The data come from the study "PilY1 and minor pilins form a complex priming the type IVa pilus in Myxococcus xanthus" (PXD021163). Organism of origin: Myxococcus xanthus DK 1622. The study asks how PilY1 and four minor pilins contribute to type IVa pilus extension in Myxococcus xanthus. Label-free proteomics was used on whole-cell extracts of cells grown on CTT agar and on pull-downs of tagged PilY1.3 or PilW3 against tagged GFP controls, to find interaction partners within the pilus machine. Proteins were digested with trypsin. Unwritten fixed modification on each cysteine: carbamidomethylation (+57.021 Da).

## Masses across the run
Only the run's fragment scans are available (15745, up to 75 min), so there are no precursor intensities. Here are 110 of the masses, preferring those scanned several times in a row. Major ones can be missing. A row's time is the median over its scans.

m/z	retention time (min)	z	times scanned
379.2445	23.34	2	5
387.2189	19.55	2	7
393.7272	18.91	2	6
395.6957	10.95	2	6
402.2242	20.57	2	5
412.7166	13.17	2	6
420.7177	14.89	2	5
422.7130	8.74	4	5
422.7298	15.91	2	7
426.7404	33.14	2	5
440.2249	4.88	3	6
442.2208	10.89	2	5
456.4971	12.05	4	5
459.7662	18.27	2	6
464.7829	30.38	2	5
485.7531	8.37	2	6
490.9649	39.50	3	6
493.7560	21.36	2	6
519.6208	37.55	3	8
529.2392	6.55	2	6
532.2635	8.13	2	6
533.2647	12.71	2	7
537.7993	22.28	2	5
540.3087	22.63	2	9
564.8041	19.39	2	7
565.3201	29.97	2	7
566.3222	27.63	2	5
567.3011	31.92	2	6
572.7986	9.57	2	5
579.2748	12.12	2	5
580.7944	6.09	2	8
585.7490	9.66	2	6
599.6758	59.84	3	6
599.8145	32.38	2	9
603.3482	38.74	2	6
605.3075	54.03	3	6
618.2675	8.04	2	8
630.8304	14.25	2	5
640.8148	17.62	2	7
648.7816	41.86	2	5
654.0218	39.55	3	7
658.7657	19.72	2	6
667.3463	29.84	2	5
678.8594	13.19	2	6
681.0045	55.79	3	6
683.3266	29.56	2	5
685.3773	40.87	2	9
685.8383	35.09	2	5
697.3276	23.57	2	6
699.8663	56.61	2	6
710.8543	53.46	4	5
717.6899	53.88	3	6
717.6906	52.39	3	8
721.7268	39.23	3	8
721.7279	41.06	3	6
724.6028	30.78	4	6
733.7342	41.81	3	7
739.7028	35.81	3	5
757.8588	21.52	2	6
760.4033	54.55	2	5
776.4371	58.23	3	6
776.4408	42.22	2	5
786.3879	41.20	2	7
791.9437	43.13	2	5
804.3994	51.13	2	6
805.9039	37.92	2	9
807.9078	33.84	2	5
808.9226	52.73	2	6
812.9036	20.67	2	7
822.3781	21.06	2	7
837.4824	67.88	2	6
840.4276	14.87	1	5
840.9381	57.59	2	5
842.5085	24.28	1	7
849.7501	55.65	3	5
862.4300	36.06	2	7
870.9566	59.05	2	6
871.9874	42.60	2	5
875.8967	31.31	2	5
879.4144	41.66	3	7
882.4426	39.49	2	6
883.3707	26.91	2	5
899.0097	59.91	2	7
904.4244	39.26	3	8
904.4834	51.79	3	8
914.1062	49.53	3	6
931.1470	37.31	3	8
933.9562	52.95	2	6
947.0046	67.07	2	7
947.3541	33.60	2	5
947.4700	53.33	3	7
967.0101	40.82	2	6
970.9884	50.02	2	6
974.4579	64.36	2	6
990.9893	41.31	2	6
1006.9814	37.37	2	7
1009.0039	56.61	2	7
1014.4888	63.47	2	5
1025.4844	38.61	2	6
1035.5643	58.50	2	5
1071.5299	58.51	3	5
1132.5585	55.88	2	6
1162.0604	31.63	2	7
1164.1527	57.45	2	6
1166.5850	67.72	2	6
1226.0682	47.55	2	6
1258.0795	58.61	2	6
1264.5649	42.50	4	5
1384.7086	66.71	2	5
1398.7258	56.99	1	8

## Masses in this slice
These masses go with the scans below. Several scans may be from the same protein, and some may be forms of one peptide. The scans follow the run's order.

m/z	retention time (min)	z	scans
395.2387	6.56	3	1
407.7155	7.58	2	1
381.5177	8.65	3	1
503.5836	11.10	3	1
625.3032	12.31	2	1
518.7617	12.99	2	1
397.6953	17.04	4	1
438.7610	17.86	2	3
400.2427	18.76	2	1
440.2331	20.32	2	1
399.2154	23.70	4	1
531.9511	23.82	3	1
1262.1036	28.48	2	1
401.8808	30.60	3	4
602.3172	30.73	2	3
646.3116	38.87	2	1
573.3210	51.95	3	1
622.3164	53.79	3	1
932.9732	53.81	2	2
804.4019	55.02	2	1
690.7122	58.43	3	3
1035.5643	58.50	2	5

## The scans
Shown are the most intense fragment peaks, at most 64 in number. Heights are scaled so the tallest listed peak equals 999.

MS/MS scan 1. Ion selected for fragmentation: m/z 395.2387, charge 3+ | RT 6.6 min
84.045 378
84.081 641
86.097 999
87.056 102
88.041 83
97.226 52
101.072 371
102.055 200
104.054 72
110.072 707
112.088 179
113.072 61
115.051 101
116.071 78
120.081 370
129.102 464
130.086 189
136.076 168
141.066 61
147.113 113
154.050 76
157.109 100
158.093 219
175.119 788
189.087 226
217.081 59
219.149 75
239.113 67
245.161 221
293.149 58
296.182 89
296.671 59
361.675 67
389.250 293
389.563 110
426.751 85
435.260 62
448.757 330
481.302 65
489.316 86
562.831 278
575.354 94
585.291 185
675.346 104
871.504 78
Best hit: RRPAQSVTLR
Est. probability: 99%
From: Lipoprotein (MXAN_0530, Q1DEX4)
Fragment assignments:
mz,ion
86.097,imm L/I
175.119,y1
84.045,imm Q-NH3
101.072,imm Q
448.757,b8²⁺
389.250,y3
158.093,y1-NH3
112.088,imm R-NH3
389.563,prec-NH3³⁺
157.109,b2²⁺
575.354,y5
296.182,b2-NH3
871.504,y8
481.302,b4
296.671,b5-NH3²⁺

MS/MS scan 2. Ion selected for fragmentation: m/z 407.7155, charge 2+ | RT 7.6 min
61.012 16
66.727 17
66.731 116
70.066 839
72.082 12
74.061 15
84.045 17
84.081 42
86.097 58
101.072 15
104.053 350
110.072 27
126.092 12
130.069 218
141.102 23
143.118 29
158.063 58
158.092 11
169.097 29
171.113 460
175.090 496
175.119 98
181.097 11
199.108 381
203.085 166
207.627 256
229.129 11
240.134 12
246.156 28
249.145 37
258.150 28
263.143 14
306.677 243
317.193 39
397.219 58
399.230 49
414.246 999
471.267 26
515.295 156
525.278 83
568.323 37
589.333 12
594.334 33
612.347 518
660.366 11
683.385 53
Best hit: MAPTPAAR
Est. probability: 99%
From: Uncharacterized protein (MXAN_6116, Q1CZC2)
Fragment assignments:
mz,ion
414.246,y4
70.066,imm P
612.347,y6
175.090,a2
171.113,int. PT-CO
199.108,int. PT
104.053,imm M
207.627,y4²⁺
306.677,y6²⁺
203.085,b2
515.295,y5
175.119,y1
397.219,y4-NH3
683.385,y7
317.193,y3
249.145,y5-H2O²⁺
594.334,y6-H2O
169.097,int. AP
246.156,y2
258.150,y5²⁺
141.102,int. AP-CO
74.061,imm T
240.134,int. PAA
181.097,int. PT-H2O
229.129,y2-NH3
158.092,y1-NH3

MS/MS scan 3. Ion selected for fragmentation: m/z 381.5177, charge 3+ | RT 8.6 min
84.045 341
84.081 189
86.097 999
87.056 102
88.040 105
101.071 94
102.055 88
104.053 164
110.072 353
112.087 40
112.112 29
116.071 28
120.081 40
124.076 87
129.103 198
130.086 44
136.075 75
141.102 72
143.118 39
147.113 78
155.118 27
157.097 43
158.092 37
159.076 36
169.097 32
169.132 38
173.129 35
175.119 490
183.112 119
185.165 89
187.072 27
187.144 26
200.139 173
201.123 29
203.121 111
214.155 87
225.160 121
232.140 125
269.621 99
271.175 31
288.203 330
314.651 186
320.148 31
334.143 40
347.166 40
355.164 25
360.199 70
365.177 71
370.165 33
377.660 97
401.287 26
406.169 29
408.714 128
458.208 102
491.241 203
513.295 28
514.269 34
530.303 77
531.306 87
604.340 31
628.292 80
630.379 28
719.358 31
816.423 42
Best hit: NLDATHMQGR
Est. probability: 99%
From: HAD superfamily (Subfamily IG) hydrolase, 5'-nucleotidase (MXAN_7091, Q1CWL9)
Fragment assignments:
mz,ion
86.097,imm L/I
175.119,y1
110.072,imm H
84.045,imm Q-NH3
491.241,y4
314.651,y5²⁺
200.139,a2
104.053,imm M
232.140,y2
88.040,imm D
87.056,a1
458.208,y8²⁺
101.071,imm Q
628.292,y5
365.177,y6²⁺
360.199,y3
112.087,imm R-NH3
158.092,y1-NH3
159.076,int. DA-CO
187.072,int. DA

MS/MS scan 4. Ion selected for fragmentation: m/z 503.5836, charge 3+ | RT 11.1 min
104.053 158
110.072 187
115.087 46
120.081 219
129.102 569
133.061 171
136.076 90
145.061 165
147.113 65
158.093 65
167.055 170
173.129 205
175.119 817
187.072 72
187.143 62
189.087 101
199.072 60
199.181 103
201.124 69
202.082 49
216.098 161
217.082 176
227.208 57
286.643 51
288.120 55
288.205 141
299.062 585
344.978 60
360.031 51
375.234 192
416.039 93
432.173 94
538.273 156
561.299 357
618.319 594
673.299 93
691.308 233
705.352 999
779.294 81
Best hit: MKNTDTLSGGETVR
Est. probability: 90%
From: Probable ATP-binding protein YbiT (MXAN_4586, Q1D3L9)
Fragment assignments:
mz,ion
705.352,y7
175.119,y1
618.319,y6
561.299,y5
691.308,b6
173.129,int. LS-CO
375.234,y3
217.082,int. TD
145.061,int. SG
216.098,int. NT
104.053,imm M
189.087,int. TD-CO
432.173,int. NTDT
673.299,b6-H2O
187.072,int. GE
201.124,int. LS
158.093,y1-NH3
199.072,int. TD-H2O
288.120,int. GET
202.082,int. SGG

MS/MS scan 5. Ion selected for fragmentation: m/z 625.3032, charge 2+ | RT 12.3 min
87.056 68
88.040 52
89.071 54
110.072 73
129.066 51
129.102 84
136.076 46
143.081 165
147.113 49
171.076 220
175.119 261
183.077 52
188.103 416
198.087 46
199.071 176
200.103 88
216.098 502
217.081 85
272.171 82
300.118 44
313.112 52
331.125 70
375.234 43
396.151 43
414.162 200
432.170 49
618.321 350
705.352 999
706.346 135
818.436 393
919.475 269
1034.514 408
Compared with scan 4, the neutral mass is about 259.14 Da lighter. Recurring here: that scan's y1, y3, y6 and y7. Shifted by that mass: that scan's b6 to 432.170 (b4 here).
Best hit: NTDTLSGGETVR
Est. probability: 99%
From: Probable ATP-binding protein YbiT (MXAN_4586, Q1D3L9)
Fragment assignments:
mz,ion
705.352,y7
216.098,b2
188.103,a2
1034.514,y10
818.436,y8
618.321,y6
919.475,y9
175.119,y1
414.162,b4-H2O
199.071,b2-NH3
217.081,int. TD
331.125,b3
87.056,a1
313.112,b3-H2O
88.040,imm D
432.170,b4
198.087,b2-H2O
375.234,y3

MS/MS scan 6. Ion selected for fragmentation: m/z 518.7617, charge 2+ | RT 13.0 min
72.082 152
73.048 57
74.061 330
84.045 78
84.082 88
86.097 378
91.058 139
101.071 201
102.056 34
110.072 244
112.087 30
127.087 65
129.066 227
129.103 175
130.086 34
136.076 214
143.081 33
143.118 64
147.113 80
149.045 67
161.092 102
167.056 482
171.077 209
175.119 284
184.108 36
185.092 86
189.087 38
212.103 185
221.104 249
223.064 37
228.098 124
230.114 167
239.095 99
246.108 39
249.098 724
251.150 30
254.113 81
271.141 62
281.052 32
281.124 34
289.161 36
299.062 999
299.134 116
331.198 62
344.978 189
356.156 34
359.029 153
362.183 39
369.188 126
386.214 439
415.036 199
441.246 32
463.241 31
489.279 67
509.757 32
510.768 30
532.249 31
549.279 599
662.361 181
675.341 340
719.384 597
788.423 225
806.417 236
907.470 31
Best hit: GATSGIYPNR picked at isotope +1
Est. probability: 90%
From: Lipoprotein (MXAN_6574, Q1CY27)
Fragment assignments:
mz,ion
549.279,y4
719.384,y6
386.214,y3
86.097,imm L/I
74.061,imm T
175.119,y1
806.417,y7
129.066,b2
136.076,imm Y
101.071,a2
212.103,b3-H2O
662.361,y5
230.114,b3
369.188,y3-NH3
228.098,int. TSG-H2O
299.134,b4-H2O
246.108,int. TSG
289.161,y2
356.156,b5-H2O
509.757,prec-NH3²⁺
907.470,y8
532.249,y4-NH3
112.087,imm R-NH3

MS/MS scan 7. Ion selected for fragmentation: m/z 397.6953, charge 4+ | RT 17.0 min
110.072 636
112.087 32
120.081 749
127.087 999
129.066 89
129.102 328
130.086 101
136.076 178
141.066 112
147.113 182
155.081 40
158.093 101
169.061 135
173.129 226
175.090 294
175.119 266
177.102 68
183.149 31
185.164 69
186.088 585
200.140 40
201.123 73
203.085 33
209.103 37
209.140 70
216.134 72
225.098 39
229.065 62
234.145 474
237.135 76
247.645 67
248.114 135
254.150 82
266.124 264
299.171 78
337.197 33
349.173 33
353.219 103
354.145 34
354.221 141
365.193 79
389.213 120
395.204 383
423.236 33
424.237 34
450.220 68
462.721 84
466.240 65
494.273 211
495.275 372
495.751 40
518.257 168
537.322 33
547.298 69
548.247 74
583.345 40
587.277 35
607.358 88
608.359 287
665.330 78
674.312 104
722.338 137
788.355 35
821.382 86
Best hit: AMGAHVTVFSHTDSK
Est. probability: 99%
From: Oxidoreductase, zinc-binding dehydrogenase family (MXAN_7323, Q1CVY7)
Fragment assignments:
mz,ion
120.081,imm F
110.072,imm H
234.145,y2
129.102,y1-H2O
175.090,y3²⁺
266.124,int. GAH
147.113,y1
674.312,y6
130.086,y1-NH3
821.382,y7
365.193,int. GAHV
216.134,y2-H2O
450.220,y4
587.277,y5
203.085,b2
349.173,y3
Probable co-eluting peptide: ANLVGYR (2+), giving y1 175.119, b2 186.088, b3 299.171, y3 395.204, y4 494.273, y5 607.358

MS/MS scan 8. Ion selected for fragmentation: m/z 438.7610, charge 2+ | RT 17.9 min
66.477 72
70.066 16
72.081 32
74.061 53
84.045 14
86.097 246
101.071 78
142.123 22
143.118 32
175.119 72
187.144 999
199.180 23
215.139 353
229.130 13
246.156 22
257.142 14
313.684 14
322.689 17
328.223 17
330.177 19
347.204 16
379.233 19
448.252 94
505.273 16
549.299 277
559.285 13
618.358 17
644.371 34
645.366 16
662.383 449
Best hit: TLLTTTAR
Est. probability: 99%
From: Uncharacterized protein (MXAN_6116, Q1CZC2)
Fragment assignments:
mz,ion
187.144,a2
662.383,y6
215.139,b2
549.299,y5
86.097,imm L/I
448.252,y4
175.119,y1
74.061,a1
644.371,y6-H2O
246.156,y2
330.177,y3-NH3
379.233,y7-H2O²⁺
328.223,b3
322.689,y6-H2O²⁺
347.204,y3
229.130,y2-NH3

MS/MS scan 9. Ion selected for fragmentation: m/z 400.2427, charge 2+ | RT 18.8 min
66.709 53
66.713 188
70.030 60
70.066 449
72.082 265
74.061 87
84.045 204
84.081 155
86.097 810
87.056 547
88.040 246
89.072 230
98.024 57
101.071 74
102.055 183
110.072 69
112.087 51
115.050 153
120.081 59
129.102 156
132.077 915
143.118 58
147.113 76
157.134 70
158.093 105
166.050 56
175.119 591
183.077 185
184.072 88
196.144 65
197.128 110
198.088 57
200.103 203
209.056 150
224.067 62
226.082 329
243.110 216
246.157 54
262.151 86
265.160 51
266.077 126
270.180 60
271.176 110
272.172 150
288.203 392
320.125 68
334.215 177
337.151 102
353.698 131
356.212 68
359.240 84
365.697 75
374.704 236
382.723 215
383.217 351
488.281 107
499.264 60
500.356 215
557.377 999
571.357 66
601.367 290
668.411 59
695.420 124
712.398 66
Best hit: NQGVLLR
Est. probability: 95%
From: L-lysine 2,3-aminomutase (MXAN_4699, Q1D3A8)
Fragment assignments:
mz,ion
557.377,y5
86.097,imm L/I
175.119,y1
87.056,a1
288.203,y2
226.082,b2-NH3
72.082,imm V
243.110,b2
500.356,y4
84.045,imm Q-NH3
271.176,y2-NH3
158.093,y1-NH3
101.071,imm Q
270.180,int. GVL
668.411,y6-NH3
112.087,imm R-NH3

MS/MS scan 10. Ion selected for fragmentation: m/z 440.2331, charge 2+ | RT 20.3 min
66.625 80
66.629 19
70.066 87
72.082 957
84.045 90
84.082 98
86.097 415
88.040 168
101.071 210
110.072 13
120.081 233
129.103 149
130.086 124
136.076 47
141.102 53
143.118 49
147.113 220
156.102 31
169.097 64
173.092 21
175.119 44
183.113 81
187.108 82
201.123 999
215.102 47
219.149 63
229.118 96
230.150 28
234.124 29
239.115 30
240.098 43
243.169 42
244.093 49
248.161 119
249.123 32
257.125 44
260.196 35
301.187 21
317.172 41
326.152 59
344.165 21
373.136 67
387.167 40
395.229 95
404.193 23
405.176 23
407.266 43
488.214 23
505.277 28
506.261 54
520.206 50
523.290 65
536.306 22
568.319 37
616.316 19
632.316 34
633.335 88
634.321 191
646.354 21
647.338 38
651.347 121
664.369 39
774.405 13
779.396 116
Best hit: DLQQFTK
Est. probability: 99%
From: Small ribosomal subunit protein uS3 (rpsC, Q1D769)
Fragment assignments:
mz,ion
201.123,a2
86.097,imm L/I
120.081,imm F
147.113,y1
101.071,imm Q
634.321,y5-NH3
88.040,a1
129.103,y1-H2O
130.086,y1-NH3
651.347,y5
248.161,y2
84.082,imm K-NH3
229.118,b2
395.229,y3
84.045,imm Q-NH3
633.335,y5-H2O
523.290,y4
506.261,y4-NH3
257.125,int. QQ
317.172,y5-H2O²⁺
249.123,int. FT
230.150,y2-H2O
505.277,y4-H2O
404.193,int. QQF

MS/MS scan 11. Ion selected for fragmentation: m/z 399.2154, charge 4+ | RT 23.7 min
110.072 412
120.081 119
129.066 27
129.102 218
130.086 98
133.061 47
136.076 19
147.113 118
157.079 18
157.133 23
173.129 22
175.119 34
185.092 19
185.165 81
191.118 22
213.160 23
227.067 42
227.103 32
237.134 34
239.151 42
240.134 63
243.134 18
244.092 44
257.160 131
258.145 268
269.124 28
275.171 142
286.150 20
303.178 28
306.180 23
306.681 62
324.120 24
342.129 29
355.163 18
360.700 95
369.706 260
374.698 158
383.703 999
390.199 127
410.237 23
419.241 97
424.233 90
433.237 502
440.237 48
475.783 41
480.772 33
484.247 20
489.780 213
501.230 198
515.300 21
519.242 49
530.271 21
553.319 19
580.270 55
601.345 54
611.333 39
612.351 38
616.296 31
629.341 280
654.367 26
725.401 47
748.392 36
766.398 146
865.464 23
Best hit: ERPFVHVLPEDQK
Est. probability: 99%
From: PAP2 family protein (MXAN_2614, Q1D940)
Fragment assignments:
mz,ion
383.703,b6²⁺
433.237,b7²⁺
110.072,imm H
629.341,b5
258.145,y2-NH3
129.102,y1-H2O
489.780,b8²⁺
501.230,y4-H2O
374.698,b6-H2O²⁺
766.398,b6
275.171,y2
257.160,y2-H2O
390.199,y3
120.081,imm F
147.113,y1
130.086,y1-NH3
424.233,b7-H2O²⁺
185.165,int. VL-CO
601.345,a5
519.242,y4
244.092,int. DQ
611.333,b5-H2O
748.392,b6-H2O
237.134,int. VH
480.772,b8-H2O²⁺
227.103,int. PE
616.296,y5
342.129,int. PED
269.124,b2-NH3
324.120,int. PED-H2O
865.464,b7
213.160,int. VL
530.271,b4
286.150,b2

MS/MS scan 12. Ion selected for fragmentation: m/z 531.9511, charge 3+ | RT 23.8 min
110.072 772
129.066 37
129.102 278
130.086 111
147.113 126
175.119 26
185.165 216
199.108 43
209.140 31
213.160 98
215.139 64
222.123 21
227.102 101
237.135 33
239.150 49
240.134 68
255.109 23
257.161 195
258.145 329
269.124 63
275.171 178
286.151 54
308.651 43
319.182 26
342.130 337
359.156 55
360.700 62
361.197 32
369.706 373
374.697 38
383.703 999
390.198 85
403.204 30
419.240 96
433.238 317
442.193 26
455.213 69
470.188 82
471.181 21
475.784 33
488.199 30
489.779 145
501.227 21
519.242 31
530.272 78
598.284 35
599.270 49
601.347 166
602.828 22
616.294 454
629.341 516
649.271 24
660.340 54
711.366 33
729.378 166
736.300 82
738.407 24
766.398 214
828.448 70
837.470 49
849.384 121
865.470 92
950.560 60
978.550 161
The same neutral mass as scan 11, in a different charge state and at about the same time. The peaks in common include that scan's b7, b7²⁺, b8²⁺, y1, y2, y3, y4 and y5.
Best hit: ERPFVHVLPEDQK
Est. probability: 98%
From: PAP2 family protein (MXAN_2614, Q1D940)
Fragment assignments:
mz,ion
383.703,b6²⁺
110.072,imm H
629.341,b5
616.294,y5
342.130,int. PED
258.145,y2-NH3
433.238,b7²⁺
129.102,y1-H2O
185.165,int. VL-CO
766.398,b6
257.161,y2-H2O
275.171,y2
601.347,a5
729.378,y6
978.550,b8
489.779,b8²⁺
147.113,y1
130.086,y1-NH3
227.102,int. PE
213.160,int. VL
865.470,b7
390.198,y3
470.188,int. PEDQ
530.272,b4
828.448,y7
455.213,int. LPED
269.124,b2-NH3
950.560,a8
660.340,b11²⁺
286.151,b2
599.270,y5-NH3
837.470,a7
199.108,int. PE-CO
308.651,y5²⁺
374.697,b6-H2O²⁺
598.284,y5-H2O
237.135,int. VH
711.366,y6-H2O
209.140,int. VH-CO
519.242,y4
738.407,a6
602.828,b10²⁺
501.227,y4-H2O

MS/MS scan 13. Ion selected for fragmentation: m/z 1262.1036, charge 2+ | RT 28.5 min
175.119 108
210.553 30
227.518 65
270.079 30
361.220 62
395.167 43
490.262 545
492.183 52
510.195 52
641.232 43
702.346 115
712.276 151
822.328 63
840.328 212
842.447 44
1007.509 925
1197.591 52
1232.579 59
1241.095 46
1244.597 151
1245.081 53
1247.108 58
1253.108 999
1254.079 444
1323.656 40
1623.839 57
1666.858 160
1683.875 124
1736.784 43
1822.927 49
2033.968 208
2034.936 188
Best hit: EQHDMAQPVFSPAVQRPDEVSR
Est. probability: 90%
From: Uncharacterized protein (MXAN_6116, Q1CZC2)
Fragment assignments:
mz,ion
1253.108,prec-H2O²⁺
1007.509,y18²⁺
490.262,y4
840.328,b7
2033.968,b18
1666.858,y15-NH3
712.276,b6
1683.875,y15
702.346,y6
175.119,y1
822.328,b7-H2O
361.220,y3
510.195,b4
1197.591,y21²⁺
492.183,b4-H2O
842.447,y15²⁺
395.167,b3
641.232,b5
1323.656,y12-NH3

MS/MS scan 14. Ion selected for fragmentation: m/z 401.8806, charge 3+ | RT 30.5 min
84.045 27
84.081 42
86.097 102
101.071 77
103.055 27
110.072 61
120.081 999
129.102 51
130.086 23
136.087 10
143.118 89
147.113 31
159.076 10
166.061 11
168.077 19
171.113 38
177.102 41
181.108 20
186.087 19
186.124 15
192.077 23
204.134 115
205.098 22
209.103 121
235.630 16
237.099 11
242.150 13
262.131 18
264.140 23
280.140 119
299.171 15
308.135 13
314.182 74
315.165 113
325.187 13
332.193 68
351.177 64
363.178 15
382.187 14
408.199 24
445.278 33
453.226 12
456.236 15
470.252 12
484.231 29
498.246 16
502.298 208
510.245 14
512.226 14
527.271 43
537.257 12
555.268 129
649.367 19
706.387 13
Best hit: AHAAFGFGLQGK
Est. probability: 99%
From: Outer membrane protein beta-barrel domain-containing protein (MXAN_7340, Q1CVX0)
Fragment assignments:
mz,ion
120.081,imm F
502.298,y5
555.268,b6
209.103,b2
280.140,b3
204.134,y2
315.165,y3-NH3
86.097,imm L/I
143.118,int. GL-CO
101.071,imm Q
314.182,y3-H2O
332.193,y3
351.177,b4
110.072,imm H
129.102,y1-H2O
527.271,a6
84.081,imm K-NH3
177.102,int. FG-CO
171.113,int. GL
445.278,y4
147.113,y1
84.045,imm Q-NH3
130.086,y1-NH3
205.098,int. FG
181.108,a2
186.087,int. QG
649.367,y6
262.131,b3-H2O
498.246,b5
299.171,int. GLQ
186.124,y2-H2O
706.387,y7
325.187,y6²⁺
242.150,int. LQ
470.252,a5
537.257,b6-H2O

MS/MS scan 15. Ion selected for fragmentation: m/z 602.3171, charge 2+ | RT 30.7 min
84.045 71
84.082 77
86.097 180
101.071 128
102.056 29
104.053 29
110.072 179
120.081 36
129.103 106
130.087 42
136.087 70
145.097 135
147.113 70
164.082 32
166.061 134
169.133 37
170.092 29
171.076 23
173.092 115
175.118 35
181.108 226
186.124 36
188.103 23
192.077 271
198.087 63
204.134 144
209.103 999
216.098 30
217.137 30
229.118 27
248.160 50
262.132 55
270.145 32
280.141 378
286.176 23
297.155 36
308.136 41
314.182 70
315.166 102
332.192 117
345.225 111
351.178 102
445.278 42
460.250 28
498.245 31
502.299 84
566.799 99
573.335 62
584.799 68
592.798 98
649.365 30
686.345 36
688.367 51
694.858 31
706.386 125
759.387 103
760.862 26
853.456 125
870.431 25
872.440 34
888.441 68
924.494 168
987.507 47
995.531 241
The same neutral mass as scan 14, in a different charge state and at about the same time. The peaks in common include that scan's b5, y1, y2, y3, y4, y5, y6 and y7.
Best hit: AHAAFGFGLQGK
Est. probability: 99%
From: Outer membrane protein beta-barrel domain-containing protein (MXAN_7340, Q1CVX0)
Fragment assignments:
mz,ion
209.103,b2
280.141,b3
995.531,y10
181.108,a2
86.097,imm L/I
110.072,imm H
924.494,y9
204.134,y2
101.071,imm Q
706.386,y7
853.456,y8
332.192,y3
129.103,y1-H2O
351.178,b4
315.166,y3-NH3
566.799,y11²⁺
502.299,y5
84.082,imm K-NH3
84.045,imm Q-NH3
314.182,y3-H2O
147.113,y1
262.132,b3-H2O
445.278,y4
130.087,y1-NH3
186.124,y2-H2O
120.081,imm F
872.440,b9
498.245,b5
649.365,y6

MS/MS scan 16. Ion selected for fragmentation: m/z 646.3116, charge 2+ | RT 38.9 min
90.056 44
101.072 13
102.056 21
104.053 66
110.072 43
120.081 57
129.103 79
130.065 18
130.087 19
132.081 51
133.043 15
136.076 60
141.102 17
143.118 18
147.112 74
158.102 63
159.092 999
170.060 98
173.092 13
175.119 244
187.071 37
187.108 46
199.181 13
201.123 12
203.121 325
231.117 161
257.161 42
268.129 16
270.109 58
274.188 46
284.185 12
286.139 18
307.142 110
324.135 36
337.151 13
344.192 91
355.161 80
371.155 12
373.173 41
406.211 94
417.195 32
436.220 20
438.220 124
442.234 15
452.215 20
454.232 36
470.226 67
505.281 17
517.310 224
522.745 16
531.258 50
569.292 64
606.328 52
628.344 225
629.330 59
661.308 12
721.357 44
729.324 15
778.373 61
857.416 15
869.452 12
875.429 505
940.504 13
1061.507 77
Best hit: MVWPGDTVVCK
Est. probability: 99%
From: MaoC domain protein (MXAN_4672, Q1D3D5)
Fragment assignments:
mz,ion
159.092,imm W
875.429,y8
203.121,a2
231.117,b2
438.220,y8²⁺
307.142,y2
406.211,y3
129.103,y1-H2O
1061.507,y9
147.112,y1
470.226,int. PGDTV
104.053,imm M
569.292,int. PGDTVV
778.373,y7
270.109,int. PGD
606.328,y5
531.258,y9²⁺
721.357,y6
373.173,int. GDTV
417.195,b3
130.087,y1-NH3
505.281,y4
522.745,y9-NH3²⁺
857.416,y8-H2O
133.043,imm C(cam)
201.123,int. TV
371.155,int. PGDT

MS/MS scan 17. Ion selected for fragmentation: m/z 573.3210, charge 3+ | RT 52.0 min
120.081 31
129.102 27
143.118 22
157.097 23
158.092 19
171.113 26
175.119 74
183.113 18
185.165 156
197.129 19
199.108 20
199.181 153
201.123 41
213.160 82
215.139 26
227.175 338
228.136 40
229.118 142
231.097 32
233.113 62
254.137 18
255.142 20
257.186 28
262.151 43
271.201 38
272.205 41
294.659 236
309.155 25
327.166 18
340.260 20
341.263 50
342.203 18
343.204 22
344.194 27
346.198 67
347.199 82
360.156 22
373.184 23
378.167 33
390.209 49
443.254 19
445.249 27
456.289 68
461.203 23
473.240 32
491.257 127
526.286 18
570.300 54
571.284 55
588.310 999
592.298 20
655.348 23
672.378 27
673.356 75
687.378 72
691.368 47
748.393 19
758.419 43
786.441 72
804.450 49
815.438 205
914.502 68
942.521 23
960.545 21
Best hit: VLTEFTLVGAVPTQSR
Est. probability: 99%
From: Uncharacterized protein (MXAN_6116, Q1CZC2)
Fragment assignments:
mz,ion
588.310,y5
294.659,y5²⁺
815.438,y8
185.165,a2
491.257,y4
213.160,b2
673.356,b6-H2O
175.119,y1
687.378,y6
786.441,b7-H2O
914.502,y9
571.284,y5-NH3
570.300,y5-H2O
390.209,y3
804.450,b7
691.368,b6
758.419,y7
262.151,y2
228.136,int. VGA
378.167,int. TEF
231.097,int. TE
120.081,imm F
344.194,y6²⁺
129.102,int. VG-CO
171.113,int. AV
215.139,int. LT
309.155,int. PTQ-H2O
157.097,int. VG
373.184,y3-NH3
360.156,int. TEF-H2O
143.118,int. AV-CO
960.545,b9
199.108,int. PT
158.092,y1-NH3
197.129,int. VP
443.254,b4
327.166,int. PTQ

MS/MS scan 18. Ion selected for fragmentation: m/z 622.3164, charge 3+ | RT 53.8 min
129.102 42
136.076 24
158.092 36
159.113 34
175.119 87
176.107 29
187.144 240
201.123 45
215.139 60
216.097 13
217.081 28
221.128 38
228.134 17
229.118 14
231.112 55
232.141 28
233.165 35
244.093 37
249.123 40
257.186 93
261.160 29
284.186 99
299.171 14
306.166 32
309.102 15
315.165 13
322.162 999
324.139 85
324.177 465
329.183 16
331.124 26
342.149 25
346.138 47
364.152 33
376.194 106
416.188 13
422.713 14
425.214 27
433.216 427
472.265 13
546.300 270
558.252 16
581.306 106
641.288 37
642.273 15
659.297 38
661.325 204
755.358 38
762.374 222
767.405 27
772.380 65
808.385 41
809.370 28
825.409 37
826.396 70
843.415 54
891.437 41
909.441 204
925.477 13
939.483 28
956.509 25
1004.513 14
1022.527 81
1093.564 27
Best hit: TLNESNLAIFTDIGGSGR
Est. probability: 99%
From: Uncharacterized protein (MXAN_6116, Q1CZC2)
Fragment assignments:
mz,ion
322.162,y7-H2O²⁺
433.216,y5
546.300,y6
187.144,a2
762.374,y8
909.441,y9
661.325,y7
376.194,y4
175.119,y1
1022.527,y10
826.396,b8-NH3
772.380,b7
215.139,b2
231.112,int. FT-H2O
843.415,b8
346.138,int. FTD-H2O
201.123,int. DI-CO
891.437,y9-H2O
249.123,int. FT
221.128,int. FT-CO
755.358,b7-NH3
659.297,b6
825.409,b8-H2O
641.288,b6-H2O
244.093,int. NE
158.092,y1-NH3
233.165,int. IF-CO
364.152,int. FTD
261.160,int. IF
217.081,int. ES
939.483,b9-NH3
232.141,y2
1093.564,y11
331.124,int. NES
956.509,b9
228.134,int. LN
329.183,b3
642.273,b6-NH3
229.118,int. DI
1004.513,y10-H2O
299.171,int. NLA
216.097,int. NE-CO
416.188,y5-NH3
315.165,int. SNL

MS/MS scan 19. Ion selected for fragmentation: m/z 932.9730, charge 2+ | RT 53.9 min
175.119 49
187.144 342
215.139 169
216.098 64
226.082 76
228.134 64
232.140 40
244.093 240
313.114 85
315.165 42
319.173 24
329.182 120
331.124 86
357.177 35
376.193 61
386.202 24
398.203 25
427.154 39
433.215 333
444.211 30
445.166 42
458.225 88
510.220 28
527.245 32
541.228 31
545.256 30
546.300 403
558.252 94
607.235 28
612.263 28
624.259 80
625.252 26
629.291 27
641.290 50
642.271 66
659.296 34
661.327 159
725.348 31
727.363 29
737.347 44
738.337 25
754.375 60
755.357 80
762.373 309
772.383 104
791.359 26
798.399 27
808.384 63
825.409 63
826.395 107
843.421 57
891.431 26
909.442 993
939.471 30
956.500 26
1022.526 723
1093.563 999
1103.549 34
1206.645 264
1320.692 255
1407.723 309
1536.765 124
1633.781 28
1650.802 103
Same neutral mass as scan 18, at another charge and at about the same time. Shared peaks include that scan's y4, y5, y6, y7, y8, y9, y10 and y11.
Best hit: TLNESNLAIFTDIGGSGR
Est. probability: 99%
From: Uncharacterized protein (MXAN_6116, Q1CZC2)
Fragment assignments:
mz,ion
1093.563,y11
909.442,y9
1022.526,y10
546.300,y6
187.144,a2
433.215,y5
762.373,y8
1407.723,y14
1206.645,y12
1320.692,y13
244.093,int. NE
215.139,b2
661.327,y7
1536.765,y15
329.182,b3
826.395,b8-NH3
772.383,b7
1650.802,y16
458.225,b4
331.124,int. NES
313.114,int. NES-H2O
755.357,b7-NH3
226.082,int. NE-H2O
642.271,b6-NH3
228.134,int. LN
216.098,int. NE-CO
825.409,b8-H2O
376.193,y4
754.375,b7-H2O
843.421,b8
641.290,b6-H2O
175.119,y1
445.166,int. NESN
315.165,int. SNL
232.140,y2
357.177,int. LNE
659.296,b6
527.245,b5-H2O
444.211,int. LNES
939.471,b9-NH3
545.256,b5
956.500,b9
891.431,y9-H2O
319.173,y3
386.202,int. SNLA

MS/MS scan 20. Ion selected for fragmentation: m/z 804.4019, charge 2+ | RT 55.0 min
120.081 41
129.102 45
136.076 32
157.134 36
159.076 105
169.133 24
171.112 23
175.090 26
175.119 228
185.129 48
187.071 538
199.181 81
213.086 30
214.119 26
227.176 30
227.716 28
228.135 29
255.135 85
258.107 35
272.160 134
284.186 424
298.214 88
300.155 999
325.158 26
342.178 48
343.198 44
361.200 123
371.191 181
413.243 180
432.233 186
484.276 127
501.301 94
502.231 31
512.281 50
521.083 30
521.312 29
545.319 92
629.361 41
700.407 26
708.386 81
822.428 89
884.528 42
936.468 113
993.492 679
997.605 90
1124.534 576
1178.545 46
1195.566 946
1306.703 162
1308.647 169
Best hit: DALIAMGNNYIAWR
Est. probability: 99%
From: Uncharacterized protein (MXAN_6116, Q1CZC2)
Fragment assignments:
mz,ion
300.155,b3
1195.566,y10
993.492,y8
1124.534,y9
187.071,b2
175.119,y1
432.233,y3
413.243,b4
1308.647,y11
272.160,a3
484.276,b5
361.200,y2
936.468,y7
159.076,a2
545.319,y4
822.428,y6
298.214,int. ALI
199.181,int. LI-CO
708.386,y5
185.129,int. AL
1178.545,y10-NH3
157.134,int. AL-CO
136.076,imm Y
227.176,int. LI

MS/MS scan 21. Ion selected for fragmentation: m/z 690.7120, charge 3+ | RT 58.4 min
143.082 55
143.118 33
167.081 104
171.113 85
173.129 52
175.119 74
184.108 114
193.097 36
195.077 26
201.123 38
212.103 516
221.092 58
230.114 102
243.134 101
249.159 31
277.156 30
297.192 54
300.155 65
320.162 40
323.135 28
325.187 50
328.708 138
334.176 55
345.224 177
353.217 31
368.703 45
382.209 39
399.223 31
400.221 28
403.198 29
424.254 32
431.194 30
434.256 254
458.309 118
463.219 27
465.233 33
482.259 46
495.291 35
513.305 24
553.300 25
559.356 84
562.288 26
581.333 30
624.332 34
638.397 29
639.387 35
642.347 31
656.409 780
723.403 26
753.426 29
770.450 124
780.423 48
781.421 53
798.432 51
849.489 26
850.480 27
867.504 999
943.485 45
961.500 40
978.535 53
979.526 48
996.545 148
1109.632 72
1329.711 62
Best hit: AASIGLEVGYLEPNPTIGLR
Est. probability: 99%
From: Outer membrane protein beta-barrel domain-containing protein (MXAN_7340, Q1CVX0)
Fragment assignments:
mz,ion
867.504,y8
656.409,y6
212.103,b3-H2O
434.256,y8²⁺
345.224,y3
996.545,y9
328.708,y6²⁺
770.450,y7
458.309,y4
230.114,b3
243.134,int. LE
171.113,int. IG
559.356,y5
175.119,y1
1109.632,y10
300.155,int. GLE
1329.711,y12
221.092,int. GY
143.082,b2
334.176,int. GYL
978.535,y9-H2O
173.129,int. SI-CO
798.432,b9
325.187,b4-H2O
780.423,b9-H2O
979.526,y9-NH3
943.485,b10-H2O
320.162,int. VGY
961.500,b10
382.209,b5-H2O
201.123,int. SI
193.097,int. GY-CO
495.291,b6-H2O
639.387,y6-NH3
624.332,b7-H2O
143.118,int. IG-CO
642.347,b7
249.159,int. YL-CO
399.223,int. GLEV
277.156,int. YL
753.426,y7-NH3
638.397,y6-H2O
400.221,b5
850.480,y8-NH3
463.219,int. GYLE
723.403,b8-H2O
849.489,y8-H2O
513.305,b6

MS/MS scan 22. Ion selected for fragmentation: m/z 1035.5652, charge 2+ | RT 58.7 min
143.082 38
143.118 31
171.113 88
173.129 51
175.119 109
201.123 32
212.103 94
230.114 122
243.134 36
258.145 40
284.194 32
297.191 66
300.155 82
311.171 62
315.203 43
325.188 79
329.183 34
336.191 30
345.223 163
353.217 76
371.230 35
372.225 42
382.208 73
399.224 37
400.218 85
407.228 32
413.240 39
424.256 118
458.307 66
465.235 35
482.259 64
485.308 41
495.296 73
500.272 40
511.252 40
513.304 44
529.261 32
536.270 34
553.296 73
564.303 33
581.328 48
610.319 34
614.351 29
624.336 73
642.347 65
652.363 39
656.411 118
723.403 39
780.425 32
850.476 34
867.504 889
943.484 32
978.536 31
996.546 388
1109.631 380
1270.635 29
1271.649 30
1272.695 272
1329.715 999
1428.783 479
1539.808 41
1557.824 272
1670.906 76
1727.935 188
Same neutral mass as scan 21, at another charge and at about the same time. Shared peaks include that scan's y1, y3, y4, y6, y8, y9, y10 and y12.
Best hit: AASIGLEVGYLEPNPTIGLR
Est. probability: 99%
From: Outer membrane protein beta-barrel domain-containing protein (MXAN_7340, Q1CVX0)
Fragment assignments:
mz,ion
1329.715,y12
867.504,y8
1428.783,y13
996.546,y9
1109.631,y10
1272.695,y11
1557.824,y14
1727.935,y16
345.223,y3
230.114,b3
656.411,y6
175.119,y1
212.103,b3-H2O
171.113,int. IG
400.218,b5
300.155,int. GLE
325.188,b4-H2O
1670.906,y15
382.208,b5-H2O
495.296,b6-H2O
624.336,b7-H2O
458.307,y4
642.347,b7
173.129,int. SI-CO
513.304,b6
372.225,a5
485.308,a6
1539.808,y14-H2O
258.145,int. SIG
723.403,b8-H2O
413.240,int. IGLE
143.082,b2
399.224,int. GLEV
243.134,int. LE
371.230,int. SIGL
329.183,int. ASIG
850.476,y8-NH3
201.123,int. SI
780.425,b9-H2O
943.484,b10-H2O
143.118,int. IG-CO
978.536,y9-H2O
614.351,a7

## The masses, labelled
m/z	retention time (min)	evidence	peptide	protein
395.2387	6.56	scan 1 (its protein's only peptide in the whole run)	RRPAQSVTLR	Lipoprotein (Q1DEX4) (rests on one peptide)
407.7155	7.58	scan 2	MAPTPAAR	Uncharacterized protein (Q1CZC2)
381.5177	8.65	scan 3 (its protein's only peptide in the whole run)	NLDATHMQGR	HAD superfamily (Subfamily IG) hydrolase, 5'-nucleotidase (Q1CWL9) (rests on one peptide)
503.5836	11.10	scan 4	MKNTDTLSGGETVR	Probable ATP-binding protein YbiT (Q1D3L9)
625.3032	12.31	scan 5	NTDTLSGGETVR	Probable ATP-binding protein YbiT (Q1D3L9)
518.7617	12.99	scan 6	GATSGIYPNR picked at isotope +1	Lipoprotein (Q1CY27)
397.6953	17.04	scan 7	AMGAHVTVFSHTDSK	Oxidoreductase, zinc-binding dehydrogenase family (Q1CVY7)
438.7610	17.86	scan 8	TLLTTTAR	Uncharacterized protein (Q1CZC2)
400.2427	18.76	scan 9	NQGVLLR	L-lysine 2,3-aminomutase (Q1D3A8)
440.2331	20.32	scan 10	DLQQFTK	rpsC
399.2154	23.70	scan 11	ERPFVHVLPEDQK	PAP2 family protein (Q1D940)
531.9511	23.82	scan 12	ERPFVHVLPEDQK	PAP2 family protein (Q1D940)
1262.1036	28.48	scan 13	EQHDMAQPVFSPAVQRPDEVSR	Uncharacterized protein (Q1CZC2)
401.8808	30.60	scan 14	AHAAFGFGLQGK	Outer membrane protein beta-barrel domain-containing protein (Q1CVX0)
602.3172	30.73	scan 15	AHAAFGFGLQGK	Outer membrane protein beta-barrel domain-containing protein (Q1CVX0)
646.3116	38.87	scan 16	MVWPGDTVVCK	MaoC domain protein (Q1D3D5)
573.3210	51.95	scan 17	VLTEFTLVGAVPTQSR	Uncharacterized protein (Q1CZC2)
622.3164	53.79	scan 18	TLNESNLAIFTDIGGSGR	Uncharacterized protein (Q1CZC2)
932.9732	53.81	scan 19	TLNESNLAIFTDIGGSGR	Uncharacterized protein (Q1CZC2)
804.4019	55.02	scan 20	DALIAMGNNYIAWR	Uncharacterized protein (Q1CZC2)
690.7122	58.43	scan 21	AASIGLEVGYLEPNPTIGLR	Outer membrane protein beta-barrel domain-containing protein (Q1CVX0)
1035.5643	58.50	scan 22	AASIGLEVGYLEPNPTIGLR	Outer membrane protein beta-barrel domain-containing protein (Q1CVX0)

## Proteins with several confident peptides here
- Scans 2, 8, 13, 17, 18, 19 and 20: 6 peptides of Uncharacterized protein (MXAN_6116, Q1CZC2). These scans cover residues 162-169, 196-213, 230-245 and 289-332 of its 419 residues.
- Scans 4 and 5: 2 peptides of Probable ATP-binding protein YbiT (MXAN_4586, Q1D3L9). These scans cover residues 429-442 of its 532 residues.
- Scans 14, 15, 21 and 22: 2 peptides of Outer membrane protein beta-barrel domain-containing protein (MXAN_7340, Q1CVX0). These scans cover residues 138-169 of its 174 residues.